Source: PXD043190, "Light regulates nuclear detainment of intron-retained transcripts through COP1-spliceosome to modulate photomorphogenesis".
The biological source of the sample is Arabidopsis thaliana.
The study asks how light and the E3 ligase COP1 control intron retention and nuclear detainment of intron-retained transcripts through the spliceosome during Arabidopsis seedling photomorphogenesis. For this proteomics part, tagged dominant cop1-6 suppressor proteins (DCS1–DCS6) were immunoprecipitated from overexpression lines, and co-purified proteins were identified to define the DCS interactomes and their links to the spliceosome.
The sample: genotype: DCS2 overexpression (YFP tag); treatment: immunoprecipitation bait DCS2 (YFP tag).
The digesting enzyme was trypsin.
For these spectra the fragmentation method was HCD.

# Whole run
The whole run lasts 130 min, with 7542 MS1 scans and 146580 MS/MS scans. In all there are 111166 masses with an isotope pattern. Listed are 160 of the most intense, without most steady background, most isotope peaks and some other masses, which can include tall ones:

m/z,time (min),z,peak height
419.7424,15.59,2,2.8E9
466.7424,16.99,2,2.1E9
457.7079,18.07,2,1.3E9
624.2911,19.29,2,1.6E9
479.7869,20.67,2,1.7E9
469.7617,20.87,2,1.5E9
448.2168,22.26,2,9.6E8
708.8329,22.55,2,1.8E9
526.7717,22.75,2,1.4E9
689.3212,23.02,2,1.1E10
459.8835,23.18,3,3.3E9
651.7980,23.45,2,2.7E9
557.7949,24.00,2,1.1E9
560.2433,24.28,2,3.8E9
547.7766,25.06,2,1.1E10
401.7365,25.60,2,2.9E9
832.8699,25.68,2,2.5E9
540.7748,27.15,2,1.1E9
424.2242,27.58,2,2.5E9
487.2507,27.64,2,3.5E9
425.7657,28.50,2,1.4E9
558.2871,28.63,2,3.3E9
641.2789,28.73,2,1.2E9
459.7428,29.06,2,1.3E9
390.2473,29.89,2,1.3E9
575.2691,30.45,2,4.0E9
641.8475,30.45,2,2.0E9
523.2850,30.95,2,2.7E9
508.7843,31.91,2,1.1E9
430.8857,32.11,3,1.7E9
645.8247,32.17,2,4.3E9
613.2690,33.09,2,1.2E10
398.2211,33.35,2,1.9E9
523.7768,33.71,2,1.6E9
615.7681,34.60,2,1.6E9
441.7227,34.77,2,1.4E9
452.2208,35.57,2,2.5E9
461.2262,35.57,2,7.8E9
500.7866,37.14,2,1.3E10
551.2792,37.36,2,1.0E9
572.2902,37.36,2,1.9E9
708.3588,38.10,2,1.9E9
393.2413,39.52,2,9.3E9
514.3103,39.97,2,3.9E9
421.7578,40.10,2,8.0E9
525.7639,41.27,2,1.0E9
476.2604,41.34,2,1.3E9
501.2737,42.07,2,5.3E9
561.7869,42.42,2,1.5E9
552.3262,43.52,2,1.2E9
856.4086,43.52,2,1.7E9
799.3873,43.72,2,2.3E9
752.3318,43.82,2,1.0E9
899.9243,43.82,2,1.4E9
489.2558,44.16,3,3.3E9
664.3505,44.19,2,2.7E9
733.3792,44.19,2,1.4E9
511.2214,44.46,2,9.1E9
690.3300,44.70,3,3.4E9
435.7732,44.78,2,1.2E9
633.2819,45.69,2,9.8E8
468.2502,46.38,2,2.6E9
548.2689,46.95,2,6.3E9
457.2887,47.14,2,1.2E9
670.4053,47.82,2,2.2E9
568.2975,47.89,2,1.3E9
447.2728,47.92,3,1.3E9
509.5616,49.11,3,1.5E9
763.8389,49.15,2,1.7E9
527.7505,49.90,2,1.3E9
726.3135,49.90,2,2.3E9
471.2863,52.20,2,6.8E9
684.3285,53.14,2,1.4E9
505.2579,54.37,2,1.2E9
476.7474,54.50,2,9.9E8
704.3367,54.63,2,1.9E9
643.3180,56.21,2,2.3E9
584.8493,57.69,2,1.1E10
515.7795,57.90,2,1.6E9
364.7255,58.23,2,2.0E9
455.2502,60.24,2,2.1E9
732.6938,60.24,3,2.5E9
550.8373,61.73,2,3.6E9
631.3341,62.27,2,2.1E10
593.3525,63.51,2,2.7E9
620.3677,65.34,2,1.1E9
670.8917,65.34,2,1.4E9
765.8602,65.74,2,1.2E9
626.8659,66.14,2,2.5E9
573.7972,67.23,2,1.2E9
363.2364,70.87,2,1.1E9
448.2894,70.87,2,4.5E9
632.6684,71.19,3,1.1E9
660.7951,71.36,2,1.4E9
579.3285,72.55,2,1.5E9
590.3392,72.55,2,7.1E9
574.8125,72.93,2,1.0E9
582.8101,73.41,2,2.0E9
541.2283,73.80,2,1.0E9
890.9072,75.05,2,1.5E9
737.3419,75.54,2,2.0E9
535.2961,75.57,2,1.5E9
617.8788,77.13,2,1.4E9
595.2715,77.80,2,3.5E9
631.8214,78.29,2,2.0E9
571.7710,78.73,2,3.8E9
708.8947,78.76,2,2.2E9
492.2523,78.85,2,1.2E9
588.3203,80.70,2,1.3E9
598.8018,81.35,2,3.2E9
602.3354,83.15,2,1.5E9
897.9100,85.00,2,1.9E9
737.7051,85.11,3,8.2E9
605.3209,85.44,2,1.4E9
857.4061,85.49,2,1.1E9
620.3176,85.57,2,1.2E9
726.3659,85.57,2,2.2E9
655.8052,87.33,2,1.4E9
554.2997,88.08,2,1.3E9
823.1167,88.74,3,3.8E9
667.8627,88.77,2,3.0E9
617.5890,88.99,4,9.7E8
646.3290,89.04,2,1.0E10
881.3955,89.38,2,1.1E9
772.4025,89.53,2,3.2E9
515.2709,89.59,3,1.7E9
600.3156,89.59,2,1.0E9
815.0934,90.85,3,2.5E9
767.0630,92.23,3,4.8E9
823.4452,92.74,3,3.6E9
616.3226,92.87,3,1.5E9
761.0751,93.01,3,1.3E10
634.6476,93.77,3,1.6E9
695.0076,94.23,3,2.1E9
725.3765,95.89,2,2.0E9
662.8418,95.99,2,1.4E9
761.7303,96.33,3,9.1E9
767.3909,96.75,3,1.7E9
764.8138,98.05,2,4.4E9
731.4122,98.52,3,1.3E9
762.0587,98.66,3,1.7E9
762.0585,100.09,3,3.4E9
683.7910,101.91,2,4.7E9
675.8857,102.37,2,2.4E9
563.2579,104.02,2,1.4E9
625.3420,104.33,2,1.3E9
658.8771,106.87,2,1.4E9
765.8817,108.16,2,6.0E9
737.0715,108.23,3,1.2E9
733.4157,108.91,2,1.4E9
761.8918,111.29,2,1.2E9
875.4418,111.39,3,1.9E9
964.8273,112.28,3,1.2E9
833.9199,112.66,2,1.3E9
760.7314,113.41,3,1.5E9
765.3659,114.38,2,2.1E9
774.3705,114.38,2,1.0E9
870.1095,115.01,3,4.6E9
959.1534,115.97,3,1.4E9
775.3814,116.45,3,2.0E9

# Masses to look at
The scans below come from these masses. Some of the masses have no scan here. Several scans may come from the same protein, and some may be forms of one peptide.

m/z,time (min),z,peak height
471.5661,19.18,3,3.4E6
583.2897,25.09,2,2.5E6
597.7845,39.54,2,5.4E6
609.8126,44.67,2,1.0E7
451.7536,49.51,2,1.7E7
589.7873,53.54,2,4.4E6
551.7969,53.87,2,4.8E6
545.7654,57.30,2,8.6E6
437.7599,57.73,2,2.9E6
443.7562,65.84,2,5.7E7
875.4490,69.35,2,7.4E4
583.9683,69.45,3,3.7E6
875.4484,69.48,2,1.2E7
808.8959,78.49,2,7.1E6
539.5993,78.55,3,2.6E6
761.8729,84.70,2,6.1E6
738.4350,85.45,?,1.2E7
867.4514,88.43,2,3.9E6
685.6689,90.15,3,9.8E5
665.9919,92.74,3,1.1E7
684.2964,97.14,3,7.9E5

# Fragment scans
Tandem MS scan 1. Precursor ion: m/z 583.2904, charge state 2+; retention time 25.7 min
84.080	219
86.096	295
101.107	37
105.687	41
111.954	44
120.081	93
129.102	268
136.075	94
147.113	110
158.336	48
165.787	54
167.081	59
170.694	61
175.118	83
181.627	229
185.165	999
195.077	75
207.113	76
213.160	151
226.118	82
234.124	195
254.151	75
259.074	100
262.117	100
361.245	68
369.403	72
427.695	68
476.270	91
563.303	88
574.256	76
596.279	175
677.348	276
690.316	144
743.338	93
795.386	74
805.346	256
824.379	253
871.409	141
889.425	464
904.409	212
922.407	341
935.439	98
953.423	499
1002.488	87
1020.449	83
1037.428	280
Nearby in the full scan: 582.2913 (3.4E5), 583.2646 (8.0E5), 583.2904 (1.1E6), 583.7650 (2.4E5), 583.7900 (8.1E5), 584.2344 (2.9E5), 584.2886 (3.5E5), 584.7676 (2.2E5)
Peak identities:
ion	m/z
y1	147.11
y3	361.25
y4	476.27
y5	563.30
y6	677.35
y7	824.38
y8	953.42
b2	213.16
b6	690.32
b7	805.35
y1-H2O	129.10
y8-CH4SO	889.43
a2	185.17
immonium K-NH3	84.08
immonium L/I	86.10
immonium K	101.11
Likeliest peptide: VIEM[Oxidation]NSDLTK (confident, 99%)

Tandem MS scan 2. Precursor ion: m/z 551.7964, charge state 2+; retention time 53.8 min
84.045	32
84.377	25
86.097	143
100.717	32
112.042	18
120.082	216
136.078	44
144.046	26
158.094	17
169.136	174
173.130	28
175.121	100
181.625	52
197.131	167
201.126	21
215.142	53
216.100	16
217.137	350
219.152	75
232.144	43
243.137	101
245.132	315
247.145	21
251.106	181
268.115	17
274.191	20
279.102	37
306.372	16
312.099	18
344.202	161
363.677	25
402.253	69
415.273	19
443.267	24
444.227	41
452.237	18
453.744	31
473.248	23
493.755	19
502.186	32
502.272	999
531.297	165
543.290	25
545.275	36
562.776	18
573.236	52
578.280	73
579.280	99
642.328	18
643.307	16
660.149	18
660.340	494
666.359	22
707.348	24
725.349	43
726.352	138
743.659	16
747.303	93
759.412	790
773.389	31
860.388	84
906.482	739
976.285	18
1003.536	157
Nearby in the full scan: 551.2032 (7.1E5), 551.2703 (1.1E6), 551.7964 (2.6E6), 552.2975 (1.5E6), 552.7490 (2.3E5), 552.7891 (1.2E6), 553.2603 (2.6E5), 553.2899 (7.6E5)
Peak identities:
ion	m/z
y1	175.12
y2	274.19
y3	402.25
y4	531.30
y5	660.34
y6	759.41
y7	906.48
y7++	453.74
y8	1003.54
y8++	502.27
b2	197.13
b3	344.20
b4	443.27
y1-NH3	158.09
y5-H2O	642.33
y8-NH3++	493.76
a2	169.14
parent-NH3++	543.29
internal-PF-CO	217.14
internal-PF	245.13
internal-PFVE	473.25
immonium E-H2O	84.05
immonium F	120.08
Likeliest peptide: VPFVEEQVR (confident, 99%)

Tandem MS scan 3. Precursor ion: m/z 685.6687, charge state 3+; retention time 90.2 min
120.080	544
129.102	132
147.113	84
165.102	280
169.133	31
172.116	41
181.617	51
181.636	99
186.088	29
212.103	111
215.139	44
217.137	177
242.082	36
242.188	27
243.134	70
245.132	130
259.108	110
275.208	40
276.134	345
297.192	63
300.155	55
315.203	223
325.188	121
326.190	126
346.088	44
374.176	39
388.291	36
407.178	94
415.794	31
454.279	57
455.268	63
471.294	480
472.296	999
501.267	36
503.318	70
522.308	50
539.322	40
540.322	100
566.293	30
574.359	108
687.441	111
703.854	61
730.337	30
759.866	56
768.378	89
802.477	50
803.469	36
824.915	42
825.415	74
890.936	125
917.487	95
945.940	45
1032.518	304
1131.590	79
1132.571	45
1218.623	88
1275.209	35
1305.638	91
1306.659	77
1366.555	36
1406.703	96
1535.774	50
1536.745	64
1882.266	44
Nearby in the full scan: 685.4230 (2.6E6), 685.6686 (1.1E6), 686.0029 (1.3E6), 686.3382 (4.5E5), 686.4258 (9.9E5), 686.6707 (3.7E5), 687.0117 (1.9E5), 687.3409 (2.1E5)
Peak identities:
ion	m/z
y1	147.11
y2	275.21
y3	388.29
y4	503.32
y5	574.36
y6	687.44
y7	802.48
y8	917.49
y9	1032.52
y10	1131.59
y10++	566.29
y11	1218.62
y12	1305.64
y13	1406.70
y13++	703.85
y14++	768.38
y15++	824.92
b2	276.13
b3	407.18
y1-H2O	129.10
y14-NH3++	759.87
b2-NH3	259.11
b17-H2O++	945.94
internal-DLA	300.16
internal-DDD	346.09
internal-MLE	374.18
immonium F	120.08
y15++ isotope	825.42
Likeliest peptide: FQMLETSSVDDDLADLKK (confident, 99%)

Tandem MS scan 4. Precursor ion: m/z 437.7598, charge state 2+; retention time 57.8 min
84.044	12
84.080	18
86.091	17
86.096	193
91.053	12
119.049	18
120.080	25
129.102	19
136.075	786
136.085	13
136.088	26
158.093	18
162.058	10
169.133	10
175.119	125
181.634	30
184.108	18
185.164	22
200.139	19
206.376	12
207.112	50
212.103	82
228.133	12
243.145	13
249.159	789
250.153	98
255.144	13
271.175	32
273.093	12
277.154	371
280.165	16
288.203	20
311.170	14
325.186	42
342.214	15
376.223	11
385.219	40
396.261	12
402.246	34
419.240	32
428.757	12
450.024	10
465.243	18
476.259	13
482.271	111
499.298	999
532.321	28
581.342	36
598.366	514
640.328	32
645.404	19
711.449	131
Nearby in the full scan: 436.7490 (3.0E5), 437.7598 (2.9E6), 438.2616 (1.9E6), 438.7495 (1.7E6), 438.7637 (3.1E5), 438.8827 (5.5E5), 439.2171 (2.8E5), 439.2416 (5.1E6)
Peak identities:
ion	m/z
y1	175.12
y2	288.20
y3	402.25
y4	499.30
y4++	250.15
y5	598.37
y6	711.45
b2	277.15
b3	376.22
y1-NH3	158.09
y2-NH3	271.18
y3-NH3	385.22
y4-NH3	482.27
y5-NH3	581.34
a2	249.16
parent-H2O++	428.76
internal-PN-CO	184.11
internal-NI-CO	200.14
internal-PN	212.10
internal-NI	228.13
internal-VPN	311.17
internal-PNI	325.19
immonium L/I	86.10
immonium Y	136.08
Likeliest peptide: YLVPNIR (confident, 99%)

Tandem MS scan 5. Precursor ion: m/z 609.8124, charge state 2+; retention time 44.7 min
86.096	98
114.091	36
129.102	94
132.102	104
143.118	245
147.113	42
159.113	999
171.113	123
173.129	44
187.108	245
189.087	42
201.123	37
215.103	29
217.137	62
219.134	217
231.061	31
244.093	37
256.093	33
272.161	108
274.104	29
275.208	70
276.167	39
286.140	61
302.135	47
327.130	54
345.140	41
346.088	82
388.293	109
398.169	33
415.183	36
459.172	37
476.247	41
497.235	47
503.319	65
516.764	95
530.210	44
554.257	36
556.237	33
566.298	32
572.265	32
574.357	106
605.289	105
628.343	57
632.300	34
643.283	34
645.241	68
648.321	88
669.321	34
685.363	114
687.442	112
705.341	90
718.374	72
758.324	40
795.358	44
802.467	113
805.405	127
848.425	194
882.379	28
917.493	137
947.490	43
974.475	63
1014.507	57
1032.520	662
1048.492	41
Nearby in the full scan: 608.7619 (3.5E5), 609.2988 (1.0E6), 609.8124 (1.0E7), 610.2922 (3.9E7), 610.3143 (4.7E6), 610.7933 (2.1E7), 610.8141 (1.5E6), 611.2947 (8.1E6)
Relative to scan 3, this peptide measures about 836.37 Da lighter. Recurring here: that scan's y3, y4, y5, y6, y7, y8, y9 and y10++.
Peak identities:
ion	m/z
y1	147.11
y2	275.21
y3	388.29
y4	503.32
y5	574.36
y6	687.44
y7	802.47
y8	917.49
y9	1032.52
y9++	516.76
y10++	566.30
b2	187.11
b3	302.14
y1-H2O	129.10
y9-H2O	1014.51
a2	159.11
internal-VD	215.10
internal-DD	231.06
internal-DDD	346.09
internal-DDLA	415.18
internal-DDDL	459.17
immonium L/I	86.10
Likeliest peptide: SVDDDLADLKK (confident, 99%)

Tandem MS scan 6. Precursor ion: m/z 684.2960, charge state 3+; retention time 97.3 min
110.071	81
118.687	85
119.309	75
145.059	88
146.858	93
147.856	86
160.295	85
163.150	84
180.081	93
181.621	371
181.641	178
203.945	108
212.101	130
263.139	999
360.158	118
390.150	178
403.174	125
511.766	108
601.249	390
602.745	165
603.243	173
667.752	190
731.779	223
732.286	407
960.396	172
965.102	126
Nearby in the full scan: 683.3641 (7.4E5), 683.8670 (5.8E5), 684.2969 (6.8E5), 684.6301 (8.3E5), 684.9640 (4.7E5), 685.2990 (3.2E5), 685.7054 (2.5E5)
Peak identities:
ion	m/z
y2	263.14
b3	390.15
b5	601.25
b8	960.40
b12++	731.78
y3-NH3	360.16
internal-PN	212.10
immonium H	110.07
Likeliest peptide: HHDPNPFDEDEEIVNPF (probable, 90%)

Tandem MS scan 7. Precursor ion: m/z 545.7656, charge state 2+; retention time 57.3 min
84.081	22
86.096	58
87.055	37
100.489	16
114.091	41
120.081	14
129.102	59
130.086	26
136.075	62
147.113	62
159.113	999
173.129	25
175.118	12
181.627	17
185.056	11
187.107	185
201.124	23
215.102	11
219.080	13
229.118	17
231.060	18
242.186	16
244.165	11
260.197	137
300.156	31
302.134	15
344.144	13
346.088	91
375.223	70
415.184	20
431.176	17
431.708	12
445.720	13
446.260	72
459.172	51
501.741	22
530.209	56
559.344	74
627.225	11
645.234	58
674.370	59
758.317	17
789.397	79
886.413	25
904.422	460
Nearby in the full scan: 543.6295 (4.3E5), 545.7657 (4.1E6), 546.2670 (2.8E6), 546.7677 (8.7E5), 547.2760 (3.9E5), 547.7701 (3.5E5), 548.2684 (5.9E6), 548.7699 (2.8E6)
Relative to scan 5, the neutral mass is about 128.09 Da lighter. Shared peaks include that scan's b2, b3 and y1. Shifted by that mass: scan 5's y3 to 260.20 (y2 here), y4 to 375.22 (y3 here), y5 to 446.26 (y4 here), y6 to 559.34 (y5 here), y7 to 674.37 (y6 here).
Peak identities:
ion	m/z
y1	147.11
y2	260.20
y3	375.22
y4	446.26
y5	559.34
y6	674.37
y7	789.40
y8	904.42
b2	187.11
b3	302.13
y1-H2O	129.10
y1-NH3	130.09
y2-H2O	242.19
y8-H2O	886.41
a2	159.11
internal-DL-CO	201.12
internal-VD	215.10
internal-DL	229.12
internal-DD	231.06
internal-DLA	300.16
internal-DDL	344.14
internal-DDD	346.09
internal-DDLA	415.18
internal-DDDL	459.17
immonium K-NH3	84.08
immonium L/I	86.10
Likeliest peptide: SVDDDLADLK (confident, 99%)

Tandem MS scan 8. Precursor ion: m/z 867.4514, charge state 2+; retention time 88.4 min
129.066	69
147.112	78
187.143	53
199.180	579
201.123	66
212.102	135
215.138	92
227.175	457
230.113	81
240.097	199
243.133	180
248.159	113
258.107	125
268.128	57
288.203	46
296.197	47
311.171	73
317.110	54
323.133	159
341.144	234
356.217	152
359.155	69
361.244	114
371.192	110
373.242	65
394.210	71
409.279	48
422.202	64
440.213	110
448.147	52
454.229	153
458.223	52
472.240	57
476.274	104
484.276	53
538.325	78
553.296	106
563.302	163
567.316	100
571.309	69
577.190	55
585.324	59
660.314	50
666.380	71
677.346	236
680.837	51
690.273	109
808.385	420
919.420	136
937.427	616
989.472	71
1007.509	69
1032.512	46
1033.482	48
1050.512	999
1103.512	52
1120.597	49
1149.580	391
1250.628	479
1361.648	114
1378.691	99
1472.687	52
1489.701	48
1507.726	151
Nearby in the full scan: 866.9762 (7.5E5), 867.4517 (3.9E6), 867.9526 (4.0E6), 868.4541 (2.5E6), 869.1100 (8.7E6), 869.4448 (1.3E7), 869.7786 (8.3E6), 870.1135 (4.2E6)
Against scan 1, this peptide measures about 568.32 Da heavier. The peaks in common include that scan's y1, y3, y4, y5 and y6.
Peak identities:
ion	m/z
y1	147.11
y2	248.16
y3	361.24
y4	476.27
y5	563.30
y6	677.35
y7	808.39
y8	937.43
y9	1050.51
y10	1149.58
y11	1250.63
y12	1378.69
y13	1507.73
b2	227.18
b3	356.22
b4	484.28
b5	585.32
y6-NH3	660.31
y8-H2O	919.42
y9-NH3	1033.48
y12-NH3	1361.65
y12-H2O++	680.84
b5-H2O	567.32
b6-H2O	666.38
a2	199.18
internal-LT-CO	187.14
internal-TV	201.12
internal-QT-H2O	212.10
internal-LT	215.14
internal-QT	230.11
internal-EQ-H2O	240.10
internal-LE	243.13
internal-EQ	258.11
internal-NSD	317.11
internal-EQT-H2O	341.14
internal-EQT	359.16
internal-LEQ	371.19
internal-MNSD	448.15
internal-EQTV	458.22
internal-LEQT	472.24
Likeliest peptide: ILEQTVIEMNSDLTK (confident, 99%)

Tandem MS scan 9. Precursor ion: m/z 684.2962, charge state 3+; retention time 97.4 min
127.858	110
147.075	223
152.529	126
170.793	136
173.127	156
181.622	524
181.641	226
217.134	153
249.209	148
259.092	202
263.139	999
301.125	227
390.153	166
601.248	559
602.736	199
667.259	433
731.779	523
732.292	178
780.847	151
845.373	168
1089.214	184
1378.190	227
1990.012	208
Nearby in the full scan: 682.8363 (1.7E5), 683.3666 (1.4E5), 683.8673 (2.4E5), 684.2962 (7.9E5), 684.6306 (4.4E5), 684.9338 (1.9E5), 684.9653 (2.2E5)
The same precursor as scan 6 and at about the same time. Shared peaks include scan 6's b3, b5, b12++ and y2.
Peak identities:
ion	m/z
y2	263.14
b3	390.15
b5	601.25
b5++	301.13
b7	845.37
b10++	602.74
b11++	667.26
b12++	731.78
internal-EE	259.09
Likeliest peptide: HHDPNPFDEDEEIVNPF (probable, 90%)

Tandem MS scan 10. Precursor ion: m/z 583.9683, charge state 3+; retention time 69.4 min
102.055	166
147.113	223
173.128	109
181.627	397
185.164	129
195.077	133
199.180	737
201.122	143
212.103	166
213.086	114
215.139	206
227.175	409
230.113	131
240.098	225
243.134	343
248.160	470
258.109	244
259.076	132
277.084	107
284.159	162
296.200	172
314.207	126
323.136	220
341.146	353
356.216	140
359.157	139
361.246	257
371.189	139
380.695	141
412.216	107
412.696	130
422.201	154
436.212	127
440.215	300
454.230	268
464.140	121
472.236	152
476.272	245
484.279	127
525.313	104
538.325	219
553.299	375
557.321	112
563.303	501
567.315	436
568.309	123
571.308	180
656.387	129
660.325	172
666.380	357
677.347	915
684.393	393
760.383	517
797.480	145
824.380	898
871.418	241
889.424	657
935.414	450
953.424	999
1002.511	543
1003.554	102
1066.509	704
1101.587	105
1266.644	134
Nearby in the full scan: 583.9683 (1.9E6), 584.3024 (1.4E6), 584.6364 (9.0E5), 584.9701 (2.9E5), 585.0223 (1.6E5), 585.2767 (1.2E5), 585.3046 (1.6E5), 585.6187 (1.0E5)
Against scan 8, the neutral mass is about 15.99 Da heavier. Recurring here: that scan's b3, b4, y1, y2, y3, y4, y5 and y6. Shifted by that mass: that scan's y7 to 824.38, y8 to 953.42, y9 to 1066.51.
Peak identities:
ion	m/z
y1	147.11
y2	248.16
y3	361.25
y4	476.27
y5	563.30
y6	677.35
y7	824.38
y7++	412.70
y8	953.42
y9	1066.51
b2	227.18
b3	356.22
b4	484.28
b6	684.39
b7	797.48
y6-NH3	660.33
y7-CH4SO	760.38
y7-CH4SO++	380.70
y8-CH4SO	889.42
y8-H2O	935.41
y9-CH4SO	1002.51
b5-H2O	567.32
b6-H2O	666.38
a2	199.18
internal-TV-CO	173.13
internal-TV	201.12
internal-QT-H2O	212.10
internal-LT	215.14
internal-QT	230.11
internal-EQ-H2O	240.10
internal-LE	243.13
internal-EQ	258.11
internal-EM[Oxidation]-H2O	259.08
internal-EM[Oxidation]	277.08
internal-TVI-H2O	296.20
internal-TVI	314.21
internal-EQT-H2O	341.15
internal-EQT	359.16
immonium E	102.06
Likeliest peptide: ILEQTVIEM[Oxidation]NSDLTK (confident, 99%)

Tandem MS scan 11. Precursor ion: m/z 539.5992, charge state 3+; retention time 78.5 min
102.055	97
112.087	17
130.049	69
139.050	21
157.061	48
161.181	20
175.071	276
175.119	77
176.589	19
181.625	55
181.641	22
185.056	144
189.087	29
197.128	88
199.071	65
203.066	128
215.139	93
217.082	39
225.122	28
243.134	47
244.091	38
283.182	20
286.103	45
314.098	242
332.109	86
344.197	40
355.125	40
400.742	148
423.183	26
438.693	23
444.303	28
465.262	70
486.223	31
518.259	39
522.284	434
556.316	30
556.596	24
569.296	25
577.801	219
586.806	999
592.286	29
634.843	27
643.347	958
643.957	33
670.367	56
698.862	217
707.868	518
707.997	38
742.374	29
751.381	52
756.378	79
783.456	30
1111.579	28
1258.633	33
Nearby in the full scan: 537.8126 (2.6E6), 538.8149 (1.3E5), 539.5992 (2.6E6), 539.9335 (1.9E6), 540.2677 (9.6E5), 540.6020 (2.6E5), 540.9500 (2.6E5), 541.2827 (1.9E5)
Peak identities:
ion	m/z
y1	175.12
y3	444.30
y5++	344.20
y6++	400.74
y7++	465.26
y8++	522.28
y9++	586.81
y10++	643.35
y11++	707.87
y12++	751.38
b2	203.07
b3	332.11
y4-NH3	556.32
y5-NH3	670.37
y9-H2O++	577.80
y11-H2O++	698.86
y12-H2O++	742.37
b2-H2O	185.06
b3-H2O	314.10
a2	175.07
internal-SE-CO	189.09
internal-SE-H2O	199.07
internal-EI-CO	215.14
internal-SE	217.08
internal-EI-H2O	225.12
internal-EI	243.13
internal-EN	244.09
internal-EIEN	486.22
immonium E	102.06
immonium R-NH3	112.09
Likeliest peptide: DSEIENELNELRR (confident, 99%)

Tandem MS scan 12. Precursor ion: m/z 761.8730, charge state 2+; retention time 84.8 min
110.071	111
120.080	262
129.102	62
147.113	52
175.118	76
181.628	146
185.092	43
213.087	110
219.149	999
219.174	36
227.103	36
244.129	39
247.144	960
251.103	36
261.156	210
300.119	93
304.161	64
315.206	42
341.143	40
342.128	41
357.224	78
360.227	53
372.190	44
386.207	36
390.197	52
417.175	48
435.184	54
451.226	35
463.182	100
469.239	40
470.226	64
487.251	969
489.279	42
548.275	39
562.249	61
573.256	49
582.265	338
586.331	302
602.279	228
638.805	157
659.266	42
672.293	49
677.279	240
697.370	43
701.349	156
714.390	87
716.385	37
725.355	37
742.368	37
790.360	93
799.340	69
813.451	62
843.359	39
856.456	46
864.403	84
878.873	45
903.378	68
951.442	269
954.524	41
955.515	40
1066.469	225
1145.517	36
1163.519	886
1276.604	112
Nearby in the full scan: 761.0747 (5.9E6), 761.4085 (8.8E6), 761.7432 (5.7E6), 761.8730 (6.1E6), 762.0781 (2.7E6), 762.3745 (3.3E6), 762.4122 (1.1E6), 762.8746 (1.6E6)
Peak identities:
ion	m/z
y1	147.11
y2	261.16
y3	390.20
y4	487.25
y5	602.28
y6	701.35
y7	864.40
y8	951.44
y9	1066.47
y10	1163.52
y10++	582.27
y11	1276.60
y11++	638.81
b2	247.14
b3	360.23
y1-H2O	129.10
y2-NH3	244.13
y3-H2O	372.19
y4-H2O	469.24
y4-NH3	470.23
y10-H2O	1145.52
y10-H2O++	573.26
a2	219.15
internal-PD-CO	185.09
internal-PD	213.09
internal-PE	227.10
internal-SY	251.10
internal-PDS	300.12
internal-PEN	341.14
internal-DPE	342.13
internal-PDSY	463.18
internal-PDSYV	562.25
internal-PDSYVD	677.28
immonium F	120.08
Likeliest peptide: FVLPDSYVDPENK (confident, 99%)

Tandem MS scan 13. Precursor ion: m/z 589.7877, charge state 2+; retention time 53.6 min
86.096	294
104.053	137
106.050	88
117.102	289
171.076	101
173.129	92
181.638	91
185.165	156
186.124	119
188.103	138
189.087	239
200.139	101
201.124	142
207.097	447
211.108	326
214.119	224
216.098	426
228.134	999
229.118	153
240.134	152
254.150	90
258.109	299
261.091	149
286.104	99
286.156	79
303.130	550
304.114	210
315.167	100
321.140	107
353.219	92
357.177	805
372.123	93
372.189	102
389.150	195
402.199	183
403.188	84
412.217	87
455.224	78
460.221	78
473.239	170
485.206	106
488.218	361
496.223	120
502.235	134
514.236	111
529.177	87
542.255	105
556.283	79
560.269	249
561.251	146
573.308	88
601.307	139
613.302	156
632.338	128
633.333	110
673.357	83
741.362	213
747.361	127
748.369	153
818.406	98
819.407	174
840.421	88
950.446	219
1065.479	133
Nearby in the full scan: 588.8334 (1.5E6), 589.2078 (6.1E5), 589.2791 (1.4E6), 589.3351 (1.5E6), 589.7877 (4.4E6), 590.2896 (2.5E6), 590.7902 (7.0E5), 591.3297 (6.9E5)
Peak identities:
ion	m/z
y1	106.05
y2	207.10
y3	321.14
b2	228.13
b3	357.18
b4	488.22
b5	601.31
y2-H2O	189.09
y3-H2O	303.13
y3-NH3	304.11
y4-H2O	402.20
y6-H2O	560.27
y6-NH3	561.25
y7-H2O	673.36
b2-NH3	211.11
b7-H2O	741.36
b8-H2O	840.42
a2	200.14
a4	460.22
a5	573.31
internal-TV-CO	173.13
internal-VN-CO	186.12
internal-NT-CO	188.10
internal-TV	201.12
internal-VN	214.12
internal-NT	216.10
internal-QE	258.11
internal-EM	261.09
internal-TVN	315.17
internal-GTVN	372.19
internal-QEM	389.15
internal-QEMI	502.24
immonium L/I	86.10
immonium M	104.05
Likeliest peptide: VQEMIGTVNTS (confident, 99%)

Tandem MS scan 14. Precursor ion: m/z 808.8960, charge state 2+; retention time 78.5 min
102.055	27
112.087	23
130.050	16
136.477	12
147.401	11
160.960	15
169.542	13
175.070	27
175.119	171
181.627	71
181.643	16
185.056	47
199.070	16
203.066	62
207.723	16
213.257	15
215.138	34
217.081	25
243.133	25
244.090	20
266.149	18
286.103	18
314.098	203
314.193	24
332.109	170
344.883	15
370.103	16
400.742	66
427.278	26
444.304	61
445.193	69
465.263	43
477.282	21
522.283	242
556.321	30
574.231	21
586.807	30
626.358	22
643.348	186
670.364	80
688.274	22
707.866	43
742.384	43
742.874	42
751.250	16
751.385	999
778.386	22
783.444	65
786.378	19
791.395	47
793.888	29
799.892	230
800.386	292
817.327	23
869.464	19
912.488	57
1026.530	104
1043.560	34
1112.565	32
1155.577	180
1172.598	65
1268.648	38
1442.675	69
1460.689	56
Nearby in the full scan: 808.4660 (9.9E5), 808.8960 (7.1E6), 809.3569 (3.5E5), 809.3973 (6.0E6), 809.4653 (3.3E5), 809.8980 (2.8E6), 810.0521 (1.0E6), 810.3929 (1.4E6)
Same neutral mass as scan 11, in a different charge state and at about the same time. Recurring here: scan 11's y3, y6++, y7++, y8++, y9++, y10++, y11++ and y12++.
Peak identities:
ion	m/z
y1	175.12
y3	444.30
y6++	400.74
y7++	465.26
y8	1043.56
y8++	522.28
y9	1172.60
y9++	586.81
y10++	643.35
y11++	707.87
y12++	751.39
b2	203.07
b3	332.11
b4	445.19
b5	574.23
b6	688.27
b7	817.33
b12	1442.68
y2-NH3	314.19
y3-NH3	427.28
y4-NH3	556.32
y5-NH3	670.36
y6-NH3	783.44
y7-NH3	912.49
y8-NH3	1026.53
y9-NH3	1155.58
y10-NH3	1268.65
y12-H2O++	742.38
y12-NH3++	742.87
b2-H2O	185.06
b3-H2O	314.10
a2	175.07
parent-H2O++	799.89
parent-NH3++	800.39
internal-SE-H2O	199.07
internal-EI-CO	215.14
internal-SE	217.08
internal-EI	243.13
immonium E	102.06
immonium R-NH3	112.09
Likeliest peptide: DSEIENELNELRR (confident, 99%)

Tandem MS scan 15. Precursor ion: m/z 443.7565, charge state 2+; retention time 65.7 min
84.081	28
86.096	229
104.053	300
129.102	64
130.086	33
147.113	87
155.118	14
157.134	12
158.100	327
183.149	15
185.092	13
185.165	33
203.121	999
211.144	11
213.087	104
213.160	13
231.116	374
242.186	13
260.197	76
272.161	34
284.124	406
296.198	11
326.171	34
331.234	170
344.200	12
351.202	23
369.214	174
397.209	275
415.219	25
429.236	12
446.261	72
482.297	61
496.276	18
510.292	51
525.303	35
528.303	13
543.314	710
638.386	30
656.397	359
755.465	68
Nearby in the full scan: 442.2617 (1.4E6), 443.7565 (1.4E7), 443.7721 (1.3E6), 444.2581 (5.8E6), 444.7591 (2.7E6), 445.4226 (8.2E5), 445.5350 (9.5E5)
Peak identities:
ion	m/z
y1	147.11
y2	260.20
y3	331.23
y4	446.26
y5	543.31
y5++	272.16
y6	656.40
y7	755.47
b2	231.12
b3	344.20
y1-H2O	129.10
y1-NH3	130.09
y2-H2O	242.19
y4-NH3	429.24
y5-H2O	525.30
y6-H2O	638.39
a2	203.12
internal-IP-CO	183.15
internal-PD-CO	185.09
internal-VI-CO	185.17
internal-IP	211.14
internal-PD	213.09
internal-VI	213.16
internal-PDA	284.12
internal-IPD	326.17
internal-IPDA	397.21
immonium K-NH3	84.08
immonium L/I	86.10
immonium M	104.05
Likeliest peptide: MVIPDALK (confident, 99%)

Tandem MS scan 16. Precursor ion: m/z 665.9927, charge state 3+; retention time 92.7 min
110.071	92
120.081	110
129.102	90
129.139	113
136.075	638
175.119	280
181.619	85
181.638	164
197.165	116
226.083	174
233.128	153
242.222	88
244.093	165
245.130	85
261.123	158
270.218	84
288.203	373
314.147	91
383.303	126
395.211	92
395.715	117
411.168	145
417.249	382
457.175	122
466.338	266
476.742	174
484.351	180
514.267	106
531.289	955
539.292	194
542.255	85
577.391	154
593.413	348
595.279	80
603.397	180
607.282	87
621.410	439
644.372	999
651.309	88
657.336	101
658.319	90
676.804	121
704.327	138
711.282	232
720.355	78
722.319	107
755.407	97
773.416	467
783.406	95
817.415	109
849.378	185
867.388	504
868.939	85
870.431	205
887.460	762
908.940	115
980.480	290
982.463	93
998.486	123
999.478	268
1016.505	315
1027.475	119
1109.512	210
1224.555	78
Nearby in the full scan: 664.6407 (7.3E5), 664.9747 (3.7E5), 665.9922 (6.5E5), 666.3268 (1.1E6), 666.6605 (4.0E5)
Peak identities:
ion	m/z
y1	175.12
y2	288.20
y3	417.25
y4	531.29
y5	644.37
y6	773.42
y7	887.46
y8	1016.51
b2	261.12
b5	651.31
b7	867.39
b8	980.48
b9	1109.51
b11++	676.80
y4-NH3	514.27
y6-H2O	755.41
y7-NH3	870.43
y8-H2O	998.49
y8-NH3	999.48
b7-H2O	849.38
a2	233.13
internal-EN-H2O	226.08
internal-EN	244.09
internal-PF	245.13
internal-PFKDSE	704.33
immonium F	120.08
immonium Y	136.08
Likeliest peptide: YPFKDSEIENELNELR (confident, 99%)

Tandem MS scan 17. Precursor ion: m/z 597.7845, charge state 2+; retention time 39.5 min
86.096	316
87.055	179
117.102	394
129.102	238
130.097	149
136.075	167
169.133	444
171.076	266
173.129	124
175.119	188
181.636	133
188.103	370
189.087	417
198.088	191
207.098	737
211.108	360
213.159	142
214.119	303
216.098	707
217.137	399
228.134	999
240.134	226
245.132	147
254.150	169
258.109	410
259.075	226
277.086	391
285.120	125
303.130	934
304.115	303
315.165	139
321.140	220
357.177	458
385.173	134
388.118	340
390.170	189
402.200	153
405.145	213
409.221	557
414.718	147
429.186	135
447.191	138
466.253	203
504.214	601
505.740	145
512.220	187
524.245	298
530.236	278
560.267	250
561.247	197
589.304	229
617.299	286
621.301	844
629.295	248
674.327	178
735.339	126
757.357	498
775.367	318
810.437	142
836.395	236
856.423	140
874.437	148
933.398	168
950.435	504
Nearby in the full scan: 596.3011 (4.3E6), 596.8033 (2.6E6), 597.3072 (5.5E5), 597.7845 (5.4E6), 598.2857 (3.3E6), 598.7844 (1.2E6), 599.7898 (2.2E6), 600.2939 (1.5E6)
Against scan 13, the neutral mass is about 15.99 Da heavier. The peaks in common include scan 13's b2, b3, y2 and y3. Shifted by that mass: that scan's b4 to 504.21, b5 to 617.30.
Peak identities:
ion	m/z
y2	207.10
y3	321.14
b2	228.13
b3	357.18
b4	504.21
b5	617.30
b6	674.33
b7	775.37
b8	874.44
y2-H2O	189.09
y3-H2O	303.13
y3-NH3	304.12
y4-H2O	402.20
y6-H2O	560.27
y6-NH3	561.25
b2-NH3	211.11
b7-H2O	757.36
b8-CH4SO	810.44
b8-H2O	856.42
a5	589.30
internal-TVN	315.17
internal-EM[Oxidation]I	390.17
internal-QEM[Oxidation]	405.15
internal-EM[Oxidation]IG	447.19
immonium L/I	86.10
immonium N	87.06
Likeliest peptide: VQEM[Oxidation]IGTVNTS (confident, 99%)

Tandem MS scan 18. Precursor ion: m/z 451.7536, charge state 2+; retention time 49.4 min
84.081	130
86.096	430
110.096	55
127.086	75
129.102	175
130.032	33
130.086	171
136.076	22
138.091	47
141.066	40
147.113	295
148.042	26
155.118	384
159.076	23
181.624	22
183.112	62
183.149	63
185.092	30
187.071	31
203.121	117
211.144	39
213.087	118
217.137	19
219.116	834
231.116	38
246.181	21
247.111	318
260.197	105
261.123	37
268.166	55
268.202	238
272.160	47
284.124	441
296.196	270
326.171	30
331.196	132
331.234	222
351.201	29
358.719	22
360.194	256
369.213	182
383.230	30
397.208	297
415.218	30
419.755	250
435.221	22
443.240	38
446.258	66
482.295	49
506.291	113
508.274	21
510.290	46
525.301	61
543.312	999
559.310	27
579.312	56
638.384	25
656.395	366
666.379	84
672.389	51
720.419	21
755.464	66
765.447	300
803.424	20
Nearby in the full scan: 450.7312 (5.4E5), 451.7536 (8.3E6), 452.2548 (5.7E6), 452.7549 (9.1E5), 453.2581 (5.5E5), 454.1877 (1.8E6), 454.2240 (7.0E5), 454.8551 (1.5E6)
Against scan 15, the neutral mass is about 15.99 Da heavier. The peaks in common include scan 15's y1, y2, y3, y4, y5, y5++, y6 and y7. Moved by the same mass: that scan's b2 to 247.11, b3 to 360.19.
Peak identities:
ion	m/z
y1	147.11
y2	260.20
y3	331.23
y4	446.26
y5	543.31
y5++	272.16
y6	656.40
y7	755.46
b2	247.11
b3	360.19
y1-H2O	129.10
y1-NH3	130.09
y5-H2O	525.30
y6-H2O	638.38
b2-CH4SO	183.11
b3-CH4SO	296.20
b5-CH4SO	508.27
b6-CH4SO	579.31
a2	219.12
parent-CH4SO++	419.76
parent-NH3++	443.24
internal-DA-CO	159.08
internal-IP-CO	183.15
internal-PD-CO	185.09
internal-DA	187.07
internal-IP	211.14
internal-PD	213.09
internal-PDA	284.12
internal-IPD	326.17
internal-IPDA	397.21
immonium K-NH3	84.08
immonium L/I	86.10
Likeliest peptide: M[Oxidation]VIPDALK (confident, 99%)

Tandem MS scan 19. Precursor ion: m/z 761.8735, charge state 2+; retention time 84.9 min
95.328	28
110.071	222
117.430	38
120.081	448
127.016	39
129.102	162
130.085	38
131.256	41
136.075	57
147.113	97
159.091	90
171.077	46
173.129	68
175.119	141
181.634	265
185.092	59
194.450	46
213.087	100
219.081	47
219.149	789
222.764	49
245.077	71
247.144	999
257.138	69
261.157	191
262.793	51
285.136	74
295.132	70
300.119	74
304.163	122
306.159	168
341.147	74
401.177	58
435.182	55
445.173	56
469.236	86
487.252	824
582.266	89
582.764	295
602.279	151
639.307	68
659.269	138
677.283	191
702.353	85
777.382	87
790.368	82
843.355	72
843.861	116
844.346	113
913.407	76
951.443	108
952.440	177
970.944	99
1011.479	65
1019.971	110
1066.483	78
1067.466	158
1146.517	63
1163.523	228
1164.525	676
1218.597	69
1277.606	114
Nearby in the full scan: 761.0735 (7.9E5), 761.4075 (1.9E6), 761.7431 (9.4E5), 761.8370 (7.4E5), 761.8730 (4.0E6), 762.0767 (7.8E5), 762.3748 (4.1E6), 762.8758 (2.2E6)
The same precursor as scan 12 and at about the same time. The peaks in common include that scan's b2, y1, y2, y4, y5, y8, y10 and y10++.
Peak identities:
ion	m/z
y1	147.11
y2	261.16
y4	487.25
y5	602.28
y8	951.44
y10	1163.52
y10++	582.27
b2	247.14
y1-H2O	129.10
y1-NH3	130.09
y4-H2O	469.24
a2	219.15
internal-PD-CO	185.09
internal-PD	213.09
internal-PDS	300.12
internal-PEN	341.15
internal-PDSYVD	677.28
immonium F	120.08
immonium Y	136.08
Likeliest peptide: FVLPDSYVDPENK (confident, 99%)

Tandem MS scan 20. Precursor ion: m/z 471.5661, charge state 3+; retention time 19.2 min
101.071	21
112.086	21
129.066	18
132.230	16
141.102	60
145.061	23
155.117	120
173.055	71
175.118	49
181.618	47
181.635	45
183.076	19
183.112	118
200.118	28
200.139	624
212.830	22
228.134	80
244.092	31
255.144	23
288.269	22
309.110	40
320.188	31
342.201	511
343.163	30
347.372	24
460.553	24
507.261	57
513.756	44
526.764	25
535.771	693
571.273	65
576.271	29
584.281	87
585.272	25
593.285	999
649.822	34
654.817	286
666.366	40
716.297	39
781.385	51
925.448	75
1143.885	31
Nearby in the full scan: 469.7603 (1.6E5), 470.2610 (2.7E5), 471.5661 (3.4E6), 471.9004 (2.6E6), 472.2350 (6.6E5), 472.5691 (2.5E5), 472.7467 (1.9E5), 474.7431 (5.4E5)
Peak identities:
ion	m/z
y1	175.12
y6++	342.20
y10++	507.26
y11++	535.77
y12++	593.29
y13++	649.82
b2	228.13
b3	343.16
b12++	571.27
y2-NH3	255.14
y6-NH3	666.37
y7-NH3	781.39
y9-NH3	925.45
y11-H2O++	526.76
y12-H2O++	584.28
a2	200.14
internal-GA-CO	101.07
internal-GA	129.07
internal-GS	145.06
internal-DG	173.06
internal-DGA	244.09
immonium R-NH3	112.09
Likeliest peptide: NIDGAGSDGRPTPR (confident, 99%)

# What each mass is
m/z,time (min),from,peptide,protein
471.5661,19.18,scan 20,NIDGAGSDGRPTPR,NOL
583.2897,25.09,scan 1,VIEM[Oxidation]NSDLTK,VIPP1
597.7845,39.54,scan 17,VQEM[Oxidation]IGTVNTS,VIPP1
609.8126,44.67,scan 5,SVDDDLADLKK,VIPP1
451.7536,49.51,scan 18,M[Oxidation]VIPDALK,RPL13AB (or a close relative)
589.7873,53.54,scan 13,VQEMIGTVNTS,VIPP1
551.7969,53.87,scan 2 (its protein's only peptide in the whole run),VPFVEEQVR,PTAC7 (rests on one peptide)
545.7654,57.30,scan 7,SVDDDLADLK,VIPP1
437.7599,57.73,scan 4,YLVPNIR,NOL
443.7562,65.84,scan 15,MVIPDALK,RPL13AB (or a close relative)
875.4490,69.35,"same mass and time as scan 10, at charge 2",ILEQTVIEM[Oxidation]NSDLTK,VIPP1
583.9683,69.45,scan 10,ILEQTVIEM[Oxidation]NSDLTK,VIPP1
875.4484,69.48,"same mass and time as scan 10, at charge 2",ILEQTVIEM[Oxidation]NSDLTK,VIPP1
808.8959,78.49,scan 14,DSEIENELNELRR,VIPP1
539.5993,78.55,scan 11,DSEIENELNELRR,VIPP1
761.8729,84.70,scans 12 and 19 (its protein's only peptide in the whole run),FVLPDSYVDPENK,MORF2 (rests on one peptide)
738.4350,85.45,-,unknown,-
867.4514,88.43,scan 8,ILEQTVIEMNSDLTK,VIPP1
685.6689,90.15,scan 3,FQMLETSSVDDDLADLKK,VIPP1
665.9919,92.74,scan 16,YPFKDSEIENELNELR,VIPP1
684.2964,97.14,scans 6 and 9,HHDPNPFDEDEEIVNPF,SCAMP4

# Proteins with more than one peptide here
- Scans 1, 3, 5, 7, 8, 10, 11, 13, 14, 16 and 17: 8 peptides of Membrane-associated protein VIPP1, chloroplastic (VIPP1, O80796). These scans cover residues 99-113, 223-233, 268-285 and 309-325 of its 330 residues.
- Scans 4 and 20: 2 peptides of Chlorophyll(ide) b reductase NOL, chloroplastic (NOL, Q8LEU3). These scans cover residues 216-229 and 300-306 of its 348 residues.